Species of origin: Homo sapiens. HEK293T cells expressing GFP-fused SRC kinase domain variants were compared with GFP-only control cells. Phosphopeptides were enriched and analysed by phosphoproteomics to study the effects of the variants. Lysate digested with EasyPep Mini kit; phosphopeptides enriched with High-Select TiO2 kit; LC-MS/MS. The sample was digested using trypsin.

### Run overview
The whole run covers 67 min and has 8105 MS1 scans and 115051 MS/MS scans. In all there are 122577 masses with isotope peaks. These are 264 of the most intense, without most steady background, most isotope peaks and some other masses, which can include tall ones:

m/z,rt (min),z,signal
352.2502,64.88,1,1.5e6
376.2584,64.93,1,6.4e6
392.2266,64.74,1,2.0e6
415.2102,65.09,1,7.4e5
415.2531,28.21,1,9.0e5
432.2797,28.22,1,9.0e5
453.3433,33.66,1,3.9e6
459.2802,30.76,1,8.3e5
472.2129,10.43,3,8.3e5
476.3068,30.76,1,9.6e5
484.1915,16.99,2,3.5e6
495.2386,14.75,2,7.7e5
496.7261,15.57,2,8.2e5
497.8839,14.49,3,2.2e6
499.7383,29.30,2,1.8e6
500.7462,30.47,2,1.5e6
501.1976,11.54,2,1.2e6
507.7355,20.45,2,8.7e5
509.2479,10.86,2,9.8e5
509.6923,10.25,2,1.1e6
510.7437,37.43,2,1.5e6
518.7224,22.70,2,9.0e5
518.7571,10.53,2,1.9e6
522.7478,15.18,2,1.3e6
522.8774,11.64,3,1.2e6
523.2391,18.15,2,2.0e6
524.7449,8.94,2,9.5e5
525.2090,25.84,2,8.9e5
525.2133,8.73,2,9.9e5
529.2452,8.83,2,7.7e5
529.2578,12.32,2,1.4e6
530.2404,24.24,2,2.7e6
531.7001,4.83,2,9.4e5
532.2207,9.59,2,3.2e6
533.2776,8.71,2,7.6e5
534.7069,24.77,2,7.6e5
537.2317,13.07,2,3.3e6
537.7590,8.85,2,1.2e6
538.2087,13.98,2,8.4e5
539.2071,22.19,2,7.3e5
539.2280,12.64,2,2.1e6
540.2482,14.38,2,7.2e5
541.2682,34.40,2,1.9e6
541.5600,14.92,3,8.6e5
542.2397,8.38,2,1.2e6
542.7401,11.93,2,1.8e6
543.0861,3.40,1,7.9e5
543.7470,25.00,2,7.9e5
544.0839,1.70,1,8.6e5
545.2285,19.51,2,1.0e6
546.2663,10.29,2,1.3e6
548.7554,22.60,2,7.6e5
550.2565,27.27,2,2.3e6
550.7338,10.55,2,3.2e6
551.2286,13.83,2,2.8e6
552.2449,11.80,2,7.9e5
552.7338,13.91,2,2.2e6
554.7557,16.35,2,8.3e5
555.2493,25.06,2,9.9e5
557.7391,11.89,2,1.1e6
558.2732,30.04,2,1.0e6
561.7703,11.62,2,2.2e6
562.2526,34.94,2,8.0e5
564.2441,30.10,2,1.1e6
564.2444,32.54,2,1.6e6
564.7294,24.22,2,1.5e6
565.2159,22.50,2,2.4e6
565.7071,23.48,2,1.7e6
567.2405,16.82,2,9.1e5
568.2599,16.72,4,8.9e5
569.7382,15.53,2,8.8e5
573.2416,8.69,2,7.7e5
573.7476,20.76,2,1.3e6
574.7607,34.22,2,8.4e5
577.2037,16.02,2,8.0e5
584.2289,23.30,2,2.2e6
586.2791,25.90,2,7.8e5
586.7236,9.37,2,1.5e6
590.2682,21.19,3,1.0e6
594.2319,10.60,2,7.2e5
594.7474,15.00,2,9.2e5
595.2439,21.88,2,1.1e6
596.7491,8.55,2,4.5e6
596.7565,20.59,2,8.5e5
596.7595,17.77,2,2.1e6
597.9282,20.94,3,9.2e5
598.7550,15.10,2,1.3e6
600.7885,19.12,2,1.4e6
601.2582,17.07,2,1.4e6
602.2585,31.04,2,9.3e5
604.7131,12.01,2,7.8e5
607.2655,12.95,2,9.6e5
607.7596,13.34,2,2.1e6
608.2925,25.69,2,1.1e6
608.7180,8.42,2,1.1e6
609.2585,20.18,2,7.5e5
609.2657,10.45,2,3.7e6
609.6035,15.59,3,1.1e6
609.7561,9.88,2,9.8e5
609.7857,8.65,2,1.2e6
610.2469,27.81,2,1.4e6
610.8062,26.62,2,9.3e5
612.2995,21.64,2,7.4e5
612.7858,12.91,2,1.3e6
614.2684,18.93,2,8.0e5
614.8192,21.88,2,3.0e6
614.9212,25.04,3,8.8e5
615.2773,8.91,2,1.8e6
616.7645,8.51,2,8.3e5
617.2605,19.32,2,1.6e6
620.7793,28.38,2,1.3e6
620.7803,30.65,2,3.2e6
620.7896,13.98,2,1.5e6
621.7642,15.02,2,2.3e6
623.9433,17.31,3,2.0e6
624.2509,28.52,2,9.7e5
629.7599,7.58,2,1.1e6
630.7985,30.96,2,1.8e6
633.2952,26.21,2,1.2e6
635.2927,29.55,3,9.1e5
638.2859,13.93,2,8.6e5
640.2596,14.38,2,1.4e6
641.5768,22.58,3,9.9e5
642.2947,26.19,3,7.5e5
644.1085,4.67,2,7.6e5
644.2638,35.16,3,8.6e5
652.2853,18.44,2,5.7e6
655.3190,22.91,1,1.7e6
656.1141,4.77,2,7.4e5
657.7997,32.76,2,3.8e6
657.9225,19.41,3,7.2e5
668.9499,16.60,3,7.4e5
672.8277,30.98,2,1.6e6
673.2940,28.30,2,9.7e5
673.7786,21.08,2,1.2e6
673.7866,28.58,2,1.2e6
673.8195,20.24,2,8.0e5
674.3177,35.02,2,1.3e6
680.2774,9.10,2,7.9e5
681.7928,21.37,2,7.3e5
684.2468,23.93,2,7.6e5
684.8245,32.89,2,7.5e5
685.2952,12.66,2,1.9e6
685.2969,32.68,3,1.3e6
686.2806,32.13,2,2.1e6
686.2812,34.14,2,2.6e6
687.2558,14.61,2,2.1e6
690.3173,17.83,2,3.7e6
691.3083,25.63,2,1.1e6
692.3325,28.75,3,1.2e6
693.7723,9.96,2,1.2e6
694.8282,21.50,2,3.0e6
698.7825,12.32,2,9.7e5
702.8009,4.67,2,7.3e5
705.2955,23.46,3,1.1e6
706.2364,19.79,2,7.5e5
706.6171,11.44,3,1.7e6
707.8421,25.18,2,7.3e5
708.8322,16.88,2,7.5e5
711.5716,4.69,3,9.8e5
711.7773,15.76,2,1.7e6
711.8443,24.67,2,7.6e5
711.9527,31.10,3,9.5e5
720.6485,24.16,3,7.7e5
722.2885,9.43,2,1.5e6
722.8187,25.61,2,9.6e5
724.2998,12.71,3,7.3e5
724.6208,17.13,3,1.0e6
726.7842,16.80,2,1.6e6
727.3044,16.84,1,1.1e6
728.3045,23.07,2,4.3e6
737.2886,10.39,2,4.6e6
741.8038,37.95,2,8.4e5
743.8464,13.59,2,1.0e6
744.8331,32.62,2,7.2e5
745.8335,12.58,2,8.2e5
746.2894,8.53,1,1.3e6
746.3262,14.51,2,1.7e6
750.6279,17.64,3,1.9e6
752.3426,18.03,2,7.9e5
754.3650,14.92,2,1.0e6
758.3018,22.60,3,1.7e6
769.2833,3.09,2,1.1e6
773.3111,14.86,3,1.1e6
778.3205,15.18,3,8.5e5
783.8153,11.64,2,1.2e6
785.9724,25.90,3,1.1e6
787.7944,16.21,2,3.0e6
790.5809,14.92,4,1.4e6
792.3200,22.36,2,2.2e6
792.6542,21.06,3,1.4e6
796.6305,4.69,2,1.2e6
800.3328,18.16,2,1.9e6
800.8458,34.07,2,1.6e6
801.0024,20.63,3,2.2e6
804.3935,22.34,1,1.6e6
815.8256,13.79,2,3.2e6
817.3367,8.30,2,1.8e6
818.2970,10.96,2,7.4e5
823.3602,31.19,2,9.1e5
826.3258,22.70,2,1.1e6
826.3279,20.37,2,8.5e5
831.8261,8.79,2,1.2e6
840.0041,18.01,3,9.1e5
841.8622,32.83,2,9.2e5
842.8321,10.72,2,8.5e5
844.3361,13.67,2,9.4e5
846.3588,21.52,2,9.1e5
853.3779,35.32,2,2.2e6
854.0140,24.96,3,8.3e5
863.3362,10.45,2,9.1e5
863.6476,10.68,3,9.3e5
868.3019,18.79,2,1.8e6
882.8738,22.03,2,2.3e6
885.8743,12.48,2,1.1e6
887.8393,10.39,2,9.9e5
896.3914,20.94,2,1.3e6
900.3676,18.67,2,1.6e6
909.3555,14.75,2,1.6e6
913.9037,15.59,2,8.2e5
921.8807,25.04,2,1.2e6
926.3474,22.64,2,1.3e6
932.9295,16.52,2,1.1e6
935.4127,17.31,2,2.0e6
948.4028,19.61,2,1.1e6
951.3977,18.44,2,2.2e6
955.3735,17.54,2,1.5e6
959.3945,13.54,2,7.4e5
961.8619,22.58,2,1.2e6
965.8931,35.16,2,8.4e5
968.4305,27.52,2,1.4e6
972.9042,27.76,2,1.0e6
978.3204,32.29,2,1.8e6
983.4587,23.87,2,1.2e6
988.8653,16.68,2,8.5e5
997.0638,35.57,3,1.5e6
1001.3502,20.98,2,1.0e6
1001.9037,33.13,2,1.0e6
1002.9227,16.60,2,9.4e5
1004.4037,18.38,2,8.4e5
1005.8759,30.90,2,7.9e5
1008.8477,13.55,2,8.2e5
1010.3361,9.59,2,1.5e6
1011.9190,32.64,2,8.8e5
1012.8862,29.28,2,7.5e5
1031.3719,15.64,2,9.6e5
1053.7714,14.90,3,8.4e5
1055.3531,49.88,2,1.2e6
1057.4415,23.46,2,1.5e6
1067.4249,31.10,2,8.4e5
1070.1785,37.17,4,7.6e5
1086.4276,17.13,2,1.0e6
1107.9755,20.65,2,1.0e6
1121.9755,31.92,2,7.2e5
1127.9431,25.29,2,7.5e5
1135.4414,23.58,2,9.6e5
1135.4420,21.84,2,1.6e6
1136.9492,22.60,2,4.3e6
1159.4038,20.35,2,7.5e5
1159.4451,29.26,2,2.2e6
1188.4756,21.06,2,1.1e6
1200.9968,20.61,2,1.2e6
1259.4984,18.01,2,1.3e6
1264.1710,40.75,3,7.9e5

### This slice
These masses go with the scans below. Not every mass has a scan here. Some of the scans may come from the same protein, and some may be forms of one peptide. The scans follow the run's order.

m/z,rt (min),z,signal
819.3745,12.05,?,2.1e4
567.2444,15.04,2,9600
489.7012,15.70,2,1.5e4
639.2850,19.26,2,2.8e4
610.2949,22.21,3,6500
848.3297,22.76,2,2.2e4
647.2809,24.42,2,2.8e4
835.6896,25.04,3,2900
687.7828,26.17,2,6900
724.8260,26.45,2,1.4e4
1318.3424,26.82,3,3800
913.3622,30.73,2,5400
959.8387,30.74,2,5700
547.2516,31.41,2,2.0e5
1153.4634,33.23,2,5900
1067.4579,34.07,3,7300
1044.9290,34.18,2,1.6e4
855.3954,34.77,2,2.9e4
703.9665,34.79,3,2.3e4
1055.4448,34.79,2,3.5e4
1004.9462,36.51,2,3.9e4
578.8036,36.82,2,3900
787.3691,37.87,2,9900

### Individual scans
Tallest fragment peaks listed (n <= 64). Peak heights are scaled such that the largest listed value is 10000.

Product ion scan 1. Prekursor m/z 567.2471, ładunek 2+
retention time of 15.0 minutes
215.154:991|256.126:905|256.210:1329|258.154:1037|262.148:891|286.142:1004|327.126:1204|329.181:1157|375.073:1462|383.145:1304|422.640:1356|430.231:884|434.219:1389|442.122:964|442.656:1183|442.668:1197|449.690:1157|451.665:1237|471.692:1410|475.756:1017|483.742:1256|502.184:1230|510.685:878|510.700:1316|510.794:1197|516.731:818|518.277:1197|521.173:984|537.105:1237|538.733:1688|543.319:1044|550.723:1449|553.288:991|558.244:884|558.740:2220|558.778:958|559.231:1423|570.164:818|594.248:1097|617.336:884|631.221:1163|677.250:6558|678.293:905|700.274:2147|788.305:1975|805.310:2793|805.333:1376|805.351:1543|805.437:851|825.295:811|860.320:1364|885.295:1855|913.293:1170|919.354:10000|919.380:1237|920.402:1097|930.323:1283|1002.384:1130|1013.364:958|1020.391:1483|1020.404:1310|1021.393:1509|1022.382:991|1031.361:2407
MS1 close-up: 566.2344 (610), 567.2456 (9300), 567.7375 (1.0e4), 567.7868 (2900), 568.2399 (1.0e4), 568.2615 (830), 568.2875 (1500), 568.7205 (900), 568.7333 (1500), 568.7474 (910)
Explained peaks: y6+ 919.354; y4+ 677.250; y5+ 805.310; parent-NH3++ 558.740; b5+ 700.274; y7+ 13C 1021.393; y7+ 1020.391; y3+ 434.219; y7++ 510.700; y6-NH3++ 451.665; y7-NH3++ 502.184; b3+ 329.181; y7-H2O+ 1002.384; parent-H2O++ 558.244
Assignment: LTNQY(ph)MQR
Confidence in the match: 0.98

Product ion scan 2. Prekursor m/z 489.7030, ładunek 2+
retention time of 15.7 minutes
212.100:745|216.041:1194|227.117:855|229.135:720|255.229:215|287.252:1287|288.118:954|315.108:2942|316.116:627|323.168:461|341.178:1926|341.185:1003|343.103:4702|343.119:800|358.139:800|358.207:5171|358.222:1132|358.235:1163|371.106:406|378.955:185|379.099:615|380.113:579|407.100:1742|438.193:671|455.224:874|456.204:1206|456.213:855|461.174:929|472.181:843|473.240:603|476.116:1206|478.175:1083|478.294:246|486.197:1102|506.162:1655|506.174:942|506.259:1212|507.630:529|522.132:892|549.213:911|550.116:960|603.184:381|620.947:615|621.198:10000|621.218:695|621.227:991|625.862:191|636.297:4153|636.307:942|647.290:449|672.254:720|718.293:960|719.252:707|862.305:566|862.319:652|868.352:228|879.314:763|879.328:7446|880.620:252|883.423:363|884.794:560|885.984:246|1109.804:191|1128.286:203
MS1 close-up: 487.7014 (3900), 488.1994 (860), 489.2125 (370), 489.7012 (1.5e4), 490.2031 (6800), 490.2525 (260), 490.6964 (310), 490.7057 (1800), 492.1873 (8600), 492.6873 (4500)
Explained peaks: b4+ 621.198; y6+ 879.328; y3+ 358.207; b2+ 343.103; y5+ 636.297; a2+ 315.108; int. Y(ph)Y 407.100; Y(ph) immonium 216.041; a3+ 478.175; y3-NH3+ 341.185; b3+ 506.174; y4-H2O+ 455.224; y4-NH3+ 456.213; y4+ 473.240; y6-NH3+ 862.305; b4-H2O+ 603.184
Assignment: VY(ph)YDPNK
Confidence in the match: 0.99

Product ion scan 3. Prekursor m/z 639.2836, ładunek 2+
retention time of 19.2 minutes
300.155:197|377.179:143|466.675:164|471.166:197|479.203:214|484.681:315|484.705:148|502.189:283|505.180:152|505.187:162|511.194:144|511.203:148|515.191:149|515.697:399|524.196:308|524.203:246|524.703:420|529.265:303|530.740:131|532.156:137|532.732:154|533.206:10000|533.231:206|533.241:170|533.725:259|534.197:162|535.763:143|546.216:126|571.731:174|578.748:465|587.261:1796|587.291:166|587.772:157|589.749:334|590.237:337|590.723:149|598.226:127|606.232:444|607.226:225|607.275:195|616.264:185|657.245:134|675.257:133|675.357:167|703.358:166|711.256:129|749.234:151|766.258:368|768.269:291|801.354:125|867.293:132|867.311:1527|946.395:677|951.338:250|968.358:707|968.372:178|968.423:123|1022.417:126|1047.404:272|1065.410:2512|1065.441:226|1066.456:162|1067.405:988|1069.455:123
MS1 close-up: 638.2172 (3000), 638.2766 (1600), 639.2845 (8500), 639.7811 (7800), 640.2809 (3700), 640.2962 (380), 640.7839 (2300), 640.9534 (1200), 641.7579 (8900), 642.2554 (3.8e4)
Explained peaks: y8++ 533.206; y8+ 1065.410; y6+ 867.311; y7+ 968.358; y4+ 606.232; y5+ 766.258; y9++ 589.749; y7++ 484.681; y8-H2O+ 1047.404; y7-NH3+ 951.338; y8-H2O++ 524.203; int. PTT 300.155; y3+ 505.180; y5-NH3+ 749.234
Assignment: VIPTTC(cam)TY(ph)SR
Confidence in the match: 0.99

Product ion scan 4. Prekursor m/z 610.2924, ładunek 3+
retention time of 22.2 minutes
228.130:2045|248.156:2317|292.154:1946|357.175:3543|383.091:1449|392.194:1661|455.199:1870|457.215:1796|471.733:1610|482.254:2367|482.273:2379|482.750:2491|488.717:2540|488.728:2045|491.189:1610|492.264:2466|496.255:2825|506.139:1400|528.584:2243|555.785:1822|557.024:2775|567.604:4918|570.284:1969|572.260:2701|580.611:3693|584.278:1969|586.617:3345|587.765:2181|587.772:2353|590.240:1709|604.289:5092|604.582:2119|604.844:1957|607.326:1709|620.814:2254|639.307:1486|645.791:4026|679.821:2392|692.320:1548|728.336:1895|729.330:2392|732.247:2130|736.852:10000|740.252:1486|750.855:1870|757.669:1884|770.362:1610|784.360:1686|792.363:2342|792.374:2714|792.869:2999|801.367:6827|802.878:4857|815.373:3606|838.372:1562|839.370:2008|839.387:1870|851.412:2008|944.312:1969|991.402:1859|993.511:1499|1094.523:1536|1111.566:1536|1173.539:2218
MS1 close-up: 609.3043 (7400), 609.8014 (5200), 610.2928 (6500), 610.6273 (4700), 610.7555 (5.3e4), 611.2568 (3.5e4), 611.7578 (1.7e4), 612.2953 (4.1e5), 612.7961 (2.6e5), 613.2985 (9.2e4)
Explained peaks: y12++ 736.852; y13++ 801.367; parent-H2O+++ 604.289; y14+++ 567.604; b4+ 357.175; y13-NH3++ 792.869; b10++ 496.255; y11++ 679.821; y13-H2O++ 792.363; y2+ 248.156; y9+ 1173.539; b3+ 228.130; int. PTHFT 584.278; y12-NH3++ 728.336; y3+ 491.189; y6+ 838.372; b7-NH3+ 639.307
Assignment: AGVENGKPTHFTVY(ph)TK
Confidence in the match: 0.90

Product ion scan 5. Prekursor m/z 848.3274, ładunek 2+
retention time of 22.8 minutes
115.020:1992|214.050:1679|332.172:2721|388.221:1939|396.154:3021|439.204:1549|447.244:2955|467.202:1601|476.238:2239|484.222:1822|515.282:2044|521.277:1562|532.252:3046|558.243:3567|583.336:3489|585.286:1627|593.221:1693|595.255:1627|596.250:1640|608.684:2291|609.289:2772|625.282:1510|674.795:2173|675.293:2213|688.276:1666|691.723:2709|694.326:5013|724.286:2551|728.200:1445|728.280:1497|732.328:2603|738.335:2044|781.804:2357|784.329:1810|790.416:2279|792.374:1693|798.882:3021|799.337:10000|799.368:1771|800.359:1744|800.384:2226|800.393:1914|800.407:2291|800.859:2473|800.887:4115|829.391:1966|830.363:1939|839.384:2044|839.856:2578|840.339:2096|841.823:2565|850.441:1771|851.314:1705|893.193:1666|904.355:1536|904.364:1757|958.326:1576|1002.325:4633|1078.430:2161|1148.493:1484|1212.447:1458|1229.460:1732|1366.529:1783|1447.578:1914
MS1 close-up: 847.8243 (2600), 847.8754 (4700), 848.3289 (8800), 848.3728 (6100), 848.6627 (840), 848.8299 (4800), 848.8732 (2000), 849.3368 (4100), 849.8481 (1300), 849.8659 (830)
Explained peaks: parent-H3PO4++ 799.337; b6+ 694.326; y8+ 1002.325; b3+ 396.154; y12++ 724.286; y4+ 476.238; y12-H3PO4++ 675.293; y12+ 1447.578; y10+ 1229.460; y6-H2O+ 688.276; b5+ 595.255; b4+ 467.202; a4+ 439.204; y8-H3PO4+ 904.355; y10-NH3+ 1212.447
Assignment: TM(ox)FAQVES(ph)DDEEAK
Confidence in the match: 0.90

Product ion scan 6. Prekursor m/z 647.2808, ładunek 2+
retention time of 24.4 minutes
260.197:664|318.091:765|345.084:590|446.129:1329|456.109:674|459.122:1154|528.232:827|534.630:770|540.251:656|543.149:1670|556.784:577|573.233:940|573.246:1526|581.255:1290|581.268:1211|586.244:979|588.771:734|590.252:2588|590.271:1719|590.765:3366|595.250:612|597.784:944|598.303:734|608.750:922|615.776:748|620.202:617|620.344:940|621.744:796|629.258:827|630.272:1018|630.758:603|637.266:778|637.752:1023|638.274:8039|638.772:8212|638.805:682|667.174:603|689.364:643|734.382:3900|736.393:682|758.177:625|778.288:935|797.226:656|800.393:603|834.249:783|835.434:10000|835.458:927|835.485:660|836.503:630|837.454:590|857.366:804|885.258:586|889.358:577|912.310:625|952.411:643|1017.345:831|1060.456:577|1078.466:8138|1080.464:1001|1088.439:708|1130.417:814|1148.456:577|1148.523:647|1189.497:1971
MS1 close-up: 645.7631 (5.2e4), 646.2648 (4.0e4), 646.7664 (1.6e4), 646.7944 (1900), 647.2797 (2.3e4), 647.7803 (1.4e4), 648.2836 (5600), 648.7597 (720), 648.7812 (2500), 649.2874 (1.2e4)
Explained peaks: y7+ 835.434; parent-NH3++ 638.772; y8+ 1078.466; parent-H2O++ 638.274; y6+ 734.382; y9++ 590.252; b4-NH3+ 543.149; int. TY(ph)T 446.129; y9-H2O++ 581.255; b3+ 459.122; y5+ 620.344; b8-NH3+ 1017.345; b9-NH3+ 1130.417; b6+ 834.249; y2+ 260.197; int. TY(ph) 345.084; y8-H2O+ 1060.456
Assignment: NTY(ph)TNC(cam)SLIK
Confidence in the match: 0.99

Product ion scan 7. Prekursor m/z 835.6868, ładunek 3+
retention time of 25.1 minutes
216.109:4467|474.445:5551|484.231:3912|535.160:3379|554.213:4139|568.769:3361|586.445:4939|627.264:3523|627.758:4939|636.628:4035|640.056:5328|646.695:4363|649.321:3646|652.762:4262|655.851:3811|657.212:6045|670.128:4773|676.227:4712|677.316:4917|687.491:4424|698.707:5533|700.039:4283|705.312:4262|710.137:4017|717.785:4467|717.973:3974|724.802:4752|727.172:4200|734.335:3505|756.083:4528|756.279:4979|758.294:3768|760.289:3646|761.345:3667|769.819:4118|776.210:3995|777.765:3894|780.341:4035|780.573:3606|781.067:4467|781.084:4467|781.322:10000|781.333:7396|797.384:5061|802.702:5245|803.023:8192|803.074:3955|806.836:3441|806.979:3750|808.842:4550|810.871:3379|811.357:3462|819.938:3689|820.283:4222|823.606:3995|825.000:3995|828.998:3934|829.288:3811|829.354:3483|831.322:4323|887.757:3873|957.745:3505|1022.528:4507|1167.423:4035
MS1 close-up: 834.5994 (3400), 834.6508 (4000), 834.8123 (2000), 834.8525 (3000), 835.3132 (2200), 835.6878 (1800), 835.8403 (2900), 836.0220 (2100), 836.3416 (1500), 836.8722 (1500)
Explained peaks: parent-H3PO4+++ 803.023; b5-H2O+ 554.213; b9+ 1167.423; b7-H3PO4+ 811.357
Assignment: EQGQERT(ph)EEEMLWDQSILGF
Confidence in the match: 0.20
Alternative assignments: ELEREES(ph)GAAESPALVTPDS(ph)EK at M+1 0.15; ELEREES(ph)GAAESPALVT(ph)PDSEK at M+1 0.15

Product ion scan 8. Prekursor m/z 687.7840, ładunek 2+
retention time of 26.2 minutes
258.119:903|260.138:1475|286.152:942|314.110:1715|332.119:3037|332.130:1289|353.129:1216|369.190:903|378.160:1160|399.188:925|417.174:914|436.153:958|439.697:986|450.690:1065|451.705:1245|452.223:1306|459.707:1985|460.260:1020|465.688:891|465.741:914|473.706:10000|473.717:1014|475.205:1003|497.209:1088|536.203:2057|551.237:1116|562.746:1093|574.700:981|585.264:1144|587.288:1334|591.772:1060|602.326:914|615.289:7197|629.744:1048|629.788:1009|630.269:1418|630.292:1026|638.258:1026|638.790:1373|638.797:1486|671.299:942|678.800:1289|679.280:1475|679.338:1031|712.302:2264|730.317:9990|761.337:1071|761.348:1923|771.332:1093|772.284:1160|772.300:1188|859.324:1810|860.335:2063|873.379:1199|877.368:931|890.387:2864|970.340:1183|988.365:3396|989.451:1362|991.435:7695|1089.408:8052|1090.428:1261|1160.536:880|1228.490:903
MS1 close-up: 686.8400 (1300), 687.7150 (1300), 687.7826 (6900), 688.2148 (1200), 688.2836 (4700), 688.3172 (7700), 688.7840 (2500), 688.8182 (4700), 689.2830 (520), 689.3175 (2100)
Explained peaks: y9+ 1089.408; y9-H3PO4+ 991.435; y8+ 988.365; y8-H3PO4+ 890.387; y9-H2O++ 536.203; y7+ 859.324; parent-H3PO4++ 638.797; parent-NH3++ 679.280; y5-H3PO4+ 587.288; y8-H2O+ 970.340; y6+ 772.284; b5-H2O+ 585.264; y7-H3PO4+ 761.337; y10-NH3++ 629.744; y10++ 638.258; b2+ 286.152; b3-H2O+ 369.190
Assignment: VWTESSS(ph)DDLR
Confidence in the match: 0.80
Alternative assignments: VWTESS(ph)SDDLR 0.15
The fragments leave the site open.

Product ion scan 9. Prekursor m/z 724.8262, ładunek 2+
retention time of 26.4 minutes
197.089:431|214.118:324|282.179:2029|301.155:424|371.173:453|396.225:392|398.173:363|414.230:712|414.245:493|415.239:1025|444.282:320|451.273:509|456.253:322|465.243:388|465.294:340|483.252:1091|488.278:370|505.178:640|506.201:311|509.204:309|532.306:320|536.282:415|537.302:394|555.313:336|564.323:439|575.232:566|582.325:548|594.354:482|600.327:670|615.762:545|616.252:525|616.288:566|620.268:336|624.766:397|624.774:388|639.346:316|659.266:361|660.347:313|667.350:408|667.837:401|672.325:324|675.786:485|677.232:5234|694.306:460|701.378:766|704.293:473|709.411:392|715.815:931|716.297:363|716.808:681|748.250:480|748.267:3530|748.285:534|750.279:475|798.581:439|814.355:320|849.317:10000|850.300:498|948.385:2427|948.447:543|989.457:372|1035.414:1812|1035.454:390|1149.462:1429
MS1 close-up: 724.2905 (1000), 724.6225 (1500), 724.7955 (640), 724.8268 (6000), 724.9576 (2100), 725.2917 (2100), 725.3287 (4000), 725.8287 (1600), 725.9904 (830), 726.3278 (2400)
Explained peaks: y7+ 849.317; y5+ 677.232; y6+ 748.267; y8+ 948.385; b3-H2O+ 282.179; y9+ 1035.414; y10+ 1149.462; b5-H2O+ 483.252; parent-H2O++ 715.815; b7+ 701.378; b4+ 414.230; b6+ 600.327; y3+ 505.178; y10++ 575.232; b6-H2O+ 582.325; y11-H2O++ 615.762; y11-NH3++ 616.252; y11++ 624.766; b4-H2O+ 396.225; parent-NH3++ 716.297; y12-H2O++ 659.266; int. VN 214.118; y9-H2O++ 509.204
Assignment: LSVNSVTAGDY(ph)SR
Confidence in the match: 0.99

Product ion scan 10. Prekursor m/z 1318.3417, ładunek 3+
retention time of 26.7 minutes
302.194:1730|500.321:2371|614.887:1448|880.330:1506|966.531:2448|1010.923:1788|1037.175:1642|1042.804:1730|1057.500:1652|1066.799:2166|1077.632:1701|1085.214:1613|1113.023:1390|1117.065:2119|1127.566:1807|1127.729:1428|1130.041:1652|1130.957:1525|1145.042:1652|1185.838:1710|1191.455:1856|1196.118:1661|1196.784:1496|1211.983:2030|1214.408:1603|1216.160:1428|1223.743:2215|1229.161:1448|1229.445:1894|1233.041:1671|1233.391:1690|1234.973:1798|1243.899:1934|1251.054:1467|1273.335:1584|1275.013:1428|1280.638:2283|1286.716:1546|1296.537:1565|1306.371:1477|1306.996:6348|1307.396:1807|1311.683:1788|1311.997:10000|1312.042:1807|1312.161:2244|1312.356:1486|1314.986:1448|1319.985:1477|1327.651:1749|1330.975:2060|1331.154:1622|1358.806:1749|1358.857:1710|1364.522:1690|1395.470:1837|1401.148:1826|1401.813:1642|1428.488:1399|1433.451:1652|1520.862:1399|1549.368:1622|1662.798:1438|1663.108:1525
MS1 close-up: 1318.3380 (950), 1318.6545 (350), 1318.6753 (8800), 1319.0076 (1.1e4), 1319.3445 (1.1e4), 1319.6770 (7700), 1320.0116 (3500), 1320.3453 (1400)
Explained peaks: nothing assigned
Assignment: unassigned

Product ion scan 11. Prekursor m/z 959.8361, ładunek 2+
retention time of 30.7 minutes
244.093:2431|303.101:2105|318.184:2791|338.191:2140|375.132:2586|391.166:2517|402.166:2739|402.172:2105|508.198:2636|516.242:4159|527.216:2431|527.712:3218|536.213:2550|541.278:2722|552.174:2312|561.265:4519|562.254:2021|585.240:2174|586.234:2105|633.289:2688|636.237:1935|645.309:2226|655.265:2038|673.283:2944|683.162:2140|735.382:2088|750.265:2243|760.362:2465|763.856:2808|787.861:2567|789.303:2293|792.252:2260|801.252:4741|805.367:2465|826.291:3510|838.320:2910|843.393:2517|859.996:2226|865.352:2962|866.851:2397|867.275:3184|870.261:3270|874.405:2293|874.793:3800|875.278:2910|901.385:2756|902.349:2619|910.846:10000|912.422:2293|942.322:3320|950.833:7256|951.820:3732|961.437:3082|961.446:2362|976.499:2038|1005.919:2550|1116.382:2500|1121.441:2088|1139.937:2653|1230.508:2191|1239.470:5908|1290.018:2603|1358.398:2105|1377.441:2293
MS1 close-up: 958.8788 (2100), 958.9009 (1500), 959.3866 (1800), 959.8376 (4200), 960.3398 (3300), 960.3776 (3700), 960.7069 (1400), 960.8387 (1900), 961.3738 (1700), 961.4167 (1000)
Explained peaks: parent-H3PO4++ 910.846; parent-H2O++ 950.833; y12++ 801.252; b5+ 561.265; y13++ 874.793; y6+ 867.275; b6-NH3+ 673.283; b3+ 318.184; int. FQD 391.166; y12-H2O++ 792.252; y10+ 1358.398; b10-H2O+ 1121.441
Assignment: GLFQDEDSC(cam)SDC(cam)SY(ph)R
Confidence in the match: 0.45
Alternative assignments: GLFQDEDSC(cam)S(ph)DC(cam)SYR 0.25; GLFQDEDS(ph)C(cam)SDC(cam)SYR 0.10; GLFQDEDSC(cam)SDC(cam)S(ph)YR 0.10
The fragments leave the site open.

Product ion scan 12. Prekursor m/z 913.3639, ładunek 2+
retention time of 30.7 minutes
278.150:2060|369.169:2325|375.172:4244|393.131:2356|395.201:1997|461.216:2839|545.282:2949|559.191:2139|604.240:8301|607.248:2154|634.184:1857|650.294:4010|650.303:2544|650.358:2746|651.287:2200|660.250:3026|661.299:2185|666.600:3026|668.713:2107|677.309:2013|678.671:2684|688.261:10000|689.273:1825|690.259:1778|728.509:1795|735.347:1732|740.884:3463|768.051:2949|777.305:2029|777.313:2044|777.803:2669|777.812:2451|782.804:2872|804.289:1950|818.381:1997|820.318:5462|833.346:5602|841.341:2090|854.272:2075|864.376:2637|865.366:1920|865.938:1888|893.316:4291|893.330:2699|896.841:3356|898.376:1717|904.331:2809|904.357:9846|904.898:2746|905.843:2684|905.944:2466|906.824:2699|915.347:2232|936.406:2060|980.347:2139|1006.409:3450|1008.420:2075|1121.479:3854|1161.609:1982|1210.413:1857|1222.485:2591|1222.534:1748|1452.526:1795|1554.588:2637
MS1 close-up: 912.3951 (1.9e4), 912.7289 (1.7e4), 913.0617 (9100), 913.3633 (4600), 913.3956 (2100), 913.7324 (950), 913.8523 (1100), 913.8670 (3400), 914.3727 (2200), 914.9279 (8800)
Explained peaks: b6-NH3+ 688.261; parent-H2O++ 904.357; b5+ 604.240; y13++ 833.346; b7+ 820.318; y6+ 893.316; b3+ 375.172; y5+ 650.294; y7+ 1006.409; y10-H2O++ 660.250; parent-H3PO4++ 864.376; y9+ 1222.485
Assignment: C(cam)LTNDTDLY(ph)SDC(cam)LR
Confidence in the match: 0.65

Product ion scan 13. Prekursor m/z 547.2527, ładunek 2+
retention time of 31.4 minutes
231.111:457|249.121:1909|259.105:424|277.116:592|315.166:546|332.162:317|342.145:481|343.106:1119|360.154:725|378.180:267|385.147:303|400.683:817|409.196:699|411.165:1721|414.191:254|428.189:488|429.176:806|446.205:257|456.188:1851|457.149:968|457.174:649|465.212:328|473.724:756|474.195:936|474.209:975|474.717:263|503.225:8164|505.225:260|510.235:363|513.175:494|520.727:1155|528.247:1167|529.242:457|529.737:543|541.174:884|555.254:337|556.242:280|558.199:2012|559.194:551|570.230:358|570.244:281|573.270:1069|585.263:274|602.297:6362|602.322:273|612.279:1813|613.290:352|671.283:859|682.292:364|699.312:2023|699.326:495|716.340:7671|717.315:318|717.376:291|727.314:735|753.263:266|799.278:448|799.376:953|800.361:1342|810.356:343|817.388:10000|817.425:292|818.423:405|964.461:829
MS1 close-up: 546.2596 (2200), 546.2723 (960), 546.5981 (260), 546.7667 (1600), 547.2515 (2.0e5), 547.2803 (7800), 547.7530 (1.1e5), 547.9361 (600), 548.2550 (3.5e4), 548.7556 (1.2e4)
Explained peaks: y6+ 817.388; y3+ 503.225; y5+ 716.340; y4+ 602.297; y5-NH3+ 699.312; int. TNVY(ph) 558.199; a2+ 249.121; int. VY(ph)I 456.188; y6-NH3+ 800.361; int. VY(ph) 343.106; b5-H2O+ 573.270; y7-NH3++ 474.209; int. NVY(ph) 457.149; y6-H2O+ 799.376; b4-H2O+ 474.195; y7+ 964.461; y6-NH3++ 400.683; y7-H2O++ 473.724; b3-H2O+ 360.154; y6++ 409.196; b2+ 277.116; int. TNV 315.166; b2-H2O+ 259.105; int. NVY(ph)I 570.230; y4-NH3+ 585.263
Assignment: EFTNVY(ph)IK
Confidence in the match: 0.99

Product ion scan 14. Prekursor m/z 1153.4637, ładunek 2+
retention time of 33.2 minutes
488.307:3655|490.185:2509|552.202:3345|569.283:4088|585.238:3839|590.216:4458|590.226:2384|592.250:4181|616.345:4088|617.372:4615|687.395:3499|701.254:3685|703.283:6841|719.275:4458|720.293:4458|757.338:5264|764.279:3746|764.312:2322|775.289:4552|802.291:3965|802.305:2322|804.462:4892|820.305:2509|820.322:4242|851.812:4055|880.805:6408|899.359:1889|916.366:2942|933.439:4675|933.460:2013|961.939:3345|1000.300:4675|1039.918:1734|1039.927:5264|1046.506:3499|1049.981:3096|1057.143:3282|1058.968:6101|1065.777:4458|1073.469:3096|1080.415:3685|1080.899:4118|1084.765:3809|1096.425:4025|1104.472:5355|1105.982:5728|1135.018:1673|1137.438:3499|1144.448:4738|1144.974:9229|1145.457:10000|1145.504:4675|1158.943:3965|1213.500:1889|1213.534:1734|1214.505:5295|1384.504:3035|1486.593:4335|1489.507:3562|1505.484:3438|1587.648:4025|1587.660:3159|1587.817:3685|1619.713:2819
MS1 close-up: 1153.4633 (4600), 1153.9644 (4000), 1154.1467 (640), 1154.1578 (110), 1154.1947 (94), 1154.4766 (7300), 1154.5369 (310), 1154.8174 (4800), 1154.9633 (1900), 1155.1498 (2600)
Explained peaks: parent-H3PO4++ 1104.472; parent-H2O++ 1144.448; b6+ 719.275; y12+ 1486.593; b7+ 820.322; y18++ 1096.425; b6-H2O+ 701.254; y4+ 488.307; y6+ 687.395; y9+ 1046.506; y13+ 1587.660; b8-NH3+ 916.366; b5+ 590.226; b7-H2O+ 802.305; y10+ 1213.500
Assignment: NNMETETLC(cam)S(ph)DEDAQELVK
Confidence in the match: 0.90

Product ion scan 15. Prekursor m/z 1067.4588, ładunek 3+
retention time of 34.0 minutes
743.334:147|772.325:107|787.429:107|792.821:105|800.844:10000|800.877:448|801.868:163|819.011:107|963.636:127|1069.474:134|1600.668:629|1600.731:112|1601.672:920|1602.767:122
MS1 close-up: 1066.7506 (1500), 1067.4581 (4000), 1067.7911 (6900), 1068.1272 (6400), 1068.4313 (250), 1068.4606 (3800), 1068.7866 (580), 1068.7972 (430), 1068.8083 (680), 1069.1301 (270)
Explained peaks: y13++ 743.334
Assignment: MAEAAAAAGGTGLGAGAS(ph)YGSAADRDRDPDPDR
Confidence in the match: 0.35

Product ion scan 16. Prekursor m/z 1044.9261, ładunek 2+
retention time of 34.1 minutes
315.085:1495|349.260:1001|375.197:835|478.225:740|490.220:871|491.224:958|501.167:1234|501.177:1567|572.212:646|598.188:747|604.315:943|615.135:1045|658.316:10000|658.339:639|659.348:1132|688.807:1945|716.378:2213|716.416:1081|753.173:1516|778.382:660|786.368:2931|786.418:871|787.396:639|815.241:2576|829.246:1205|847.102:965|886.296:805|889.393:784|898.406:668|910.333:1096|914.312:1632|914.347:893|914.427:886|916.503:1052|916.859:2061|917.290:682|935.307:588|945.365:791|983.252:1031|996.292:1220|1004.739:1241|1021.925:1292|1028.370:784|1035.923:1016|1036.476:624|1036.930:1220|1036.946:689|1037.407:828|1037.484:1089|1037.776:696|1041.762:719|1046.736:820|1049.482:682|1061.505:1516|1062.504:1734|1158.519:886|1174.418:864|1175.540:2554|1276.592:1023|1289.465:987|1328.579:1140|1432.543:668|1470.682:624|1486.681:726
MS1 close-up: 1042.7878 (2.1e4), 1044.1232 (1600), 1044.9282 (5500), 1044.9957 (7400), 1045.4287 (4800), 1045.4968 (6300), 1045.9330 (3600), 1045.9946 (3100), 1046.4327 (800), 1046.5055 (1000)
Explained peaks: y6+ 658.316; y7+ 786.368; b6+ 815.241; y10+ 1175.540; y9+ 13C 1062.504; b7+ 914.312; b4+ 501.177; y9+ 1061.505; parent-H2O++ 1035.923; y8+ 914.427; y10-NH3+ 1158.519; y4+ 490.220; y3+ 375.197; b8+ 1028.370; b5+ 572.212
Assignment: SLGY(ph)AY(ph)VNFQQPADAER
Confidence in the match: 0.98

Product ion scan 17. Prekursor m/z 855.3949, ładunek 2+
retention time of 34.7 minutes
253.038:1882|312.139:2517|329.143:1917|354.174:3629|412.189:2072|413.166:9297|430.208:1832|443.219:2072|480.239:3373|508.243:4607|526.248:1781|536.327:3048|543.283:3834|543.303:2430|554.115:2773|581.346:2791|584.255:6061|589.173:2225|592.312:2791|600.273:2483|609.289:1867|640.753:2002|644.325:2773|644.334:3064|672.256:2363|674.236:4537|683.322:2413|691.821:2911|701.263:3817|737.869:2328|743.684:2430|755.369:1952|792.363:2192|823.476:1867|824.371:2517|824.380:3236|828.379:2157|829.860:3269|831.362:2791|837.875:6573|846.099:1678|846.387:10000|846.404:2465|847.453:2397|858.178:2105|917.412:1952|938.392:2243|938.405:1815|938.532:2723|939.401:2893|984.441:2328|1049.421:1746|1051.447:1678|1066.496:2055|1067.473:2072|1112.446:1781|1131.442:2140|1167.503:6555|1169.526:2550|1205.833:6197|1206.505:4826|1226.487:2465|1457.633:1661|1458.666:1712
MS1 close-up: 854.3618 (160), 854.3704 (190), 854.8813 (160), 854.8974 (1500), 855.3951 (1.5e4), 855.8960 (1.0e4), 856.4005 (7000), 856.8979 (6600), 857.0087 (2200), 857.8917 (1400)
Explained peaks: parent-H2O++ 846.387; b4-NH3+ 413.166; y9+ 1167.503; y9++ 584.255; b5+ 543.283; y3+ 354.174; b6+ 644.325; b10-NH3+ 1226.487; b4-H2O+ 412.189; b7-NH3+ 755.369; b3+ 329.143; y7+ 938.405; b5-NH3+ 526.248; b9-H2O+ 1112.446; y8-NH3+ 1049.421; b12+ 1457.633
Assignment: QAETLTQDY(ph)IITPH
Confidence in the match: 0.50

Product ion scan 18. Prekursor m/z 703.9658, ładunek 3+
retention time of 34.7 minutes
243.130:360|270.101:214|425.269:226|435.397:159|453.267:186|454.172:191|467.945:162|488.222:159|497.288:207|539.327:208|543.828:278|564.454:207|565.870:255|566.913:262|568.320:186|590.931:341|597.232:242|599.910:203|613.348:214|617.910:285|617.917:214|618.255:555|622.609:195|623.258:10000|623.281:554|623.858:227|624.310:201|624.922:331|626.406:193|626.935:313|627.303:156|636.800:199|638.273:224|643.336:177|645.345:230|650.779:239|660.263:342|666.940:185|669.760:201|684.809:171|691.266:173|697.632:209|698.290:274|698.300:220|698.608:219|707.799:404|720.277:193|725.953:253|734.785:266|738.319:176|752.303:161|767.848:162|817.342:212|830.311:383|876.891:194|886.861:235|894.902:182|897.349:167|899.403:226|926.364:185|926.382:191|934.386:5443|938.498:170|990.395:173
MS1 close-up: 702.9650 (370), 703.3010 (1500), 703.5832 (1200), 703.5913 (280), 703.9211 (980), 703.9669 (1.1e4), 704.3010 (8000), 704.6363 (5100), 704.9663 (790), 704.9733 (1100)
Explained peaks: y13+++ 623.258; y13++ 934.386; y10++ 707.799; b2+ 243.130; parent-NH3+++ 698.290; y9++ 650.779; b9++ 669.760; int. PLY(ph) 454.172; b4+ 453.267; y5+ 643.336; y14-NH3++ 990.395
Assignment: LEPLY(ph)NRY(ph)EEPNAWR
Confidence in the match: 0.90

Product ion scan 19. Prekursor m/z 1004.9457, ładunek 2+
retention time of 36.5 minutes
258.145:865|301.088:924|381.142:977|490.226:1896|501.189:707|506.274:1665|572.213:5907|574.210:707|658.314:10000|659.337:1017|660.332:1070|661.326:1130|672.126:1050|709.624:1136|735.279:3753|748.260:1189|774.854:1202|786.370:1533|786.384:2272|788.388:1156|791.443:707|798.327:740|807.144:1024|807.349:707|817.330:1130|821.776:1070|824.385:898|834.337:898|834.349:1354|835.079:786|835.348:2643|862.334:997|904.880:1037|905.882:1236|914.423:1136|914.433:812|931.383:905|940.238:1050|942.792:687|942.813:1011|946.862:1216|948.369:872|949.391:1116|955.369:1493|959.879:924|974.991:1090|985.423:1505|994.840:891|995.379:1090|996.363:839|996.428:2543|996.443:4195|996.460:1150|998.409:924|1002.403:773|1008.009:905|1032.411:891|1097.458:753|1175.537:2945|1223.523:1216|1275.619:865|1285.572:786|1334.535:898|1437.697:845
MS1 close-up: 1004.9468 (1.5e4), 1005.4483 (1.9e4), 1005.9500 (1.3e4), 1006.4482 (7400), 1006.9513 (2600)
Compared with scan 16, this peptide measures about 79.96 Da lighter. Recurring here: that scan's b5+, y4+, y6+, y7+, y8+ and y10+. Shifted by that mass: that scan's b6+ to 735.279, b7+ to 834.349.
Explained peaks: y6+ 658.314; b5+ 572.213; b6+ 735.279; y10+ 1175.537; parent-NH3++ 996.428; y4+ 490.226; y7+ 786.370; b7+ 834.349; b10+ 1223.523; y15++ 904.880; b11-NH3+ 1334.535; b8+ 948.369; b3+ 258.145; y12+ 1437.697; y8+ 914.433
Assignment: SLGY(ph)AYVNFQQPADAER
Confidence in the match: 0.95

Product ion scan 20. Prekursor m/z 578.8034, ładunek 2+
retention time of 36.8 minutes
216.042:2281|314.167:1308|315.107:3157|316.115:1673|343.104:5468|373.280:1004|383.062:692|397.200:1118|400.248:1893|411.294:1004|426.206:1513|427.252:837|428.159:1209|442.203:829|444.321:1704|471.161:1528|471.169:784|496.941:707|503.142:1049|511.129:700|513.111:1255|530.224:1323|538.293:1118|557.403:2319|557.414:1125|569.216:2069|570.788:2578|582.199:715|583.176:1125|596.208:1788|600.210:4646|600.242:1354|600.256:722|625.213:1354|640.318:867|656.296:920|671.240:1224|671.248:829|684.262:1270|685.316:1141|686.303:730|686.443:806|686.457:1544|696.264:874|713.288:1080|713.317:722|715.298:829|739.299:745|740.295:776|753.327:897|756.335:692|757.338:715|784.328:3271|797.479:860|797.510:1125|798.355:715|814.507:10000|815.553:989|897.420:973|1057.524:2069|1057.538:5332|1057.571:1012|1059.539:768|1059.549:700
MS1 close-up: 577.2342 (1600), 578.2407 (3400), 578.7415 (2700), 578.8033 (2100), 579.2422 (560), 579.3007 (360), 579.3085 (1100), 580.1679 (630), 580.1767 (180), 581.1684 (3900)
Explained peaks: y7+ 814.507; b2+ 343.104; y8+ 1057.538; b4+ 600.210; b6+ 784.328; a2+ 315.107; y5+ 557.403; Y(ph) immonium 216.042; y4+ 444.321; b3+ 471.161; b4-NH3+ 583.176; b5+ 713.288; y3+ 373.280; int. IAIL 411.294; b7+ 897.420; b5-NH3+ 696.264; y7-NH3+ 797.479; int. EIAI 427.252; y6+ 686.443; b4-H2O+ 582.199; a6+ 756.335
Assignment: VY(ph)QEIAILK
Confidence in the match: 0.99

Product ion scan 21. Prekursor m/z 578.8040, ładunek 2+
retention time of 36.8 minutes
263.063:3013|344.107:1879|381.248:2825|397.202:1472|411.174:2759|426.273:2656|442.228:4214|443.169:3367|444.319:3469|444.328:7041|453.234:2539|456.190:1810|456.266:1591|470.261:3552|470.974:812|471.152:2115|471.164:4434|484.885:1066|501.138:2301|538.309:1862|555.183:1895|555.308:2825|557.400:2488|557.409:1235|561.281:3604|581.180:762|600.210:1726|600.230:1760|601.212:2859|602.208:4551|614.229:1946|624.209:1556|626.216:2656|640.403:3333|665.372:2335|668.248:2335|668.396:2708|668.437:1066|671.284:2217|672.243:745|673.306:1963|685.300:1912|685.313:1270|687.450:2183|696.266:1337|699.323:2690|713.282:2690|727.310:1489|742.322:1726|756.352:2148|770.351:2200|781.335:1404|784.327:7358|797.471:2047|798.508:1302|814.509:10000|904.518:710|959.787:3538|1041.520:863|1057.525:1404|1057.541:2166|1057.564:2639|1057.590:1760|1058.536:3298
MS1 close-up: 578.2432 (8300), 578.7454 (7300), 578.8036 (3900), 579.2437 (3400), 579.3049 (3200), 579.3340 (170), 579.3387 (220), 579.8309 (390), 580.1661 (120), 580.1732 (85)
The same precursor as scan 20 and at about the same time. Recurring here: that scan's b3+, b4+, b5+, b6+, y4+, y5+, y7+ and y8+.
Explained peaks: y7+ 814.509; b6+ 784.327; b3+ 471.164; int. QEIA 442.228; y4+ 444.319; a3+ 443.169; b5+ 713.282; y5+ 557.400; int. Y(ph)QE 501.138; y7-NH3+ 797.471; a5+ 685.300; b4+ 600.210; y8+ 1057.525; b5-NH3+ 696.266; y6-H2O+ 668.437
Assignment: VY(ph)QEIAILK
Confidence in the match: 0.99

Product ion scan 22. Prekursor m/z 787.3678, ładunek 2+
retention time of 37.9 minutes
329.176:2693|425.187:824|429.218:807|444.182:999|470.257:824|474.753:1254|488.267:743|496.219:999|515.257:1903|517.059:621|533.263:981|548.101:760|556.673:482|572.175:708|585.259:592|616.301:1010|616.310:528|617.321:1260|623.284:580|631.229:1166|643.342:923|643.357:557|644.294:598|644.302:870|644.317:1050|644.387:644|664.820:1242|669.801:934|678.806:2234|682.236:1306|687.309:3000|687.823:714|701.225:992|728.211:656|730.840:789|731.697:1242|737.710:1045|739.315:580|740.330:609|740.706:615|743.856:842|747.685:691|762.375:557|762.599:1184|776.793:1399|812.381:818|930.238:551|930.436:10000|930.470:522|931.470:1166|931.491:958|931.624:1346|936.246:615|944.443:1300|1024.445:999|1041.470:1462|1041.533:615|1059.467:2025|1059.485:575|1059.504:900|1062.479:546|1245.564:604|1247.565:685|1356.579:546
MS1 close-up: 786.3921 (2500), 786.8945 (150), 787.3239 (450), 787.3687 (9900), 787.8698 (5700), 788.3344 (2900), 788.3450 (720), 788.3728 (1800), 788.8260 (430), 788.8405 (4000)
Explained peaks: y8+ 930.436; y11++ 687.309; b3+ 329.176; y11-NH3++ 678.806; y9+ 1059.467; b4+ 515.257; y9-H2O+ 1041.470; b5+ 644.302; y12++ 743.856; b7+ 812.381; y10+ 1245.564; y10++ 623.284; y11-NH3+ 1356.579; a5+ 616.310
Assignment: SLQWEPAY(ph)GTLTK
Confidence in the match: 0.98

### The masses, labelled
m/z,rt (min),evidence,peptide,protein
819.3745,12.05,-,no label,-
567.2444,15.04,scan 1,LTNQY(ph)MQR,PABPC1 (or a close relative)
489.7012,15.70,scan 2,VY(ph)YDPNK,WDR70
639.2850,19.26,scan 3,VIPTTC(cam)TY(ph)SR,WDR70
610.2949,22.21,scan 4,AGVENGKPTHFTVY(ph)TK,FLNB
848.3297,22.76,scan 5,TM(ox)FAQVES(ph)DDEEAK,WDR70
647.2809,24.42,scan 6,NTY(ph)TNC(cam)SLIK,CDK8
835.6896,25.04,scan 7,EQGQERT(ph)EEEMLWDQSILGF (only a guess),-
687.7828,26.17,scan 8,VWTESSS(ph)DDLR (site uncertain),TRPS1
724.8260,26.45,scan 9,LSVNSVTAGDY(ph)SR,TSN
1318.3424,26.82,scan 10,no label,-
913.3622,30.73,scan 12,C(cam)LTNDTDLY(ph)SDC(cam)LR (uncertain),"DHX34, if the peptide is right"
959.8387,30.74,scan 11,GLFQDEDSC(cam)SDC(cam)SY(ph)R (site uncertain),SHCBP1
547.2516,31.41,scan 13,EFTNVY(ph)IK,PABPC1 (or a close relative)
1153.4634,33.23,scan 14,NNMETETLC(cam)S(ph)DEDAQELVK,RAPGEF6
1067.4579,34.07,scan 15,MAEAAAAAGGTGLGAGAS(ph)YGSAADRDRDPDPDR (only a guess),-
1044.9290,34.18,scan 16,SLGY(ph)AY(ph)VNFQQPADAER,PABPC1 (or a close relative)
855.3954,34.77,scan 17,QAETLTQDY(ph)IITPH (uncertain),"WDR70, if the peptide is right"
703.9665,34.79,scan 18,LEPLY(ph)NRY(ph)EEPNAWR,DHX8
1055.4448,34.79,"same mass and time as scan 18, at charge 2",LEPLY(ph)NRY(ph)EEPNAWR,DHX8
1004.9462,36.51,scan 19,SLGY(ph)AYVNFQQPADAER,PABPC1 (or a close relative)
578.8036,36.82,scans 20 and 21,VY(ph)QEIAILK,CAMKK2 (or a close relative)
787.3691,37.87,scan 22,SLQWEPAY(ph)GTLTK,RAPGEF6

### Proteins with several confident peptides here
- Scans 1, 13, 16 and 19: 3 peptides of Polyadenylate-binding protein 1 (PABPC1, P11940). These scans cover residues 51-67, 189-196 and 378-385 of its 636 residues. Each could also come from a close relative.
- Scans 2, 3 and 5: 3 peptides of WD repeat-containing protein 70 (WDR70, Q9NW82). These scans cover residues 333-342, 497-503 and 631-644 of its 654 residues. Scan 17 may belong here too.
- Scans 14 and 22: 2 peptides of Rap guanine nucleotide exchange factor 6 (RAPGEF6, Q8TEU7). These scans cover residues 832-850 and 1131-1143 of its 1601 residues.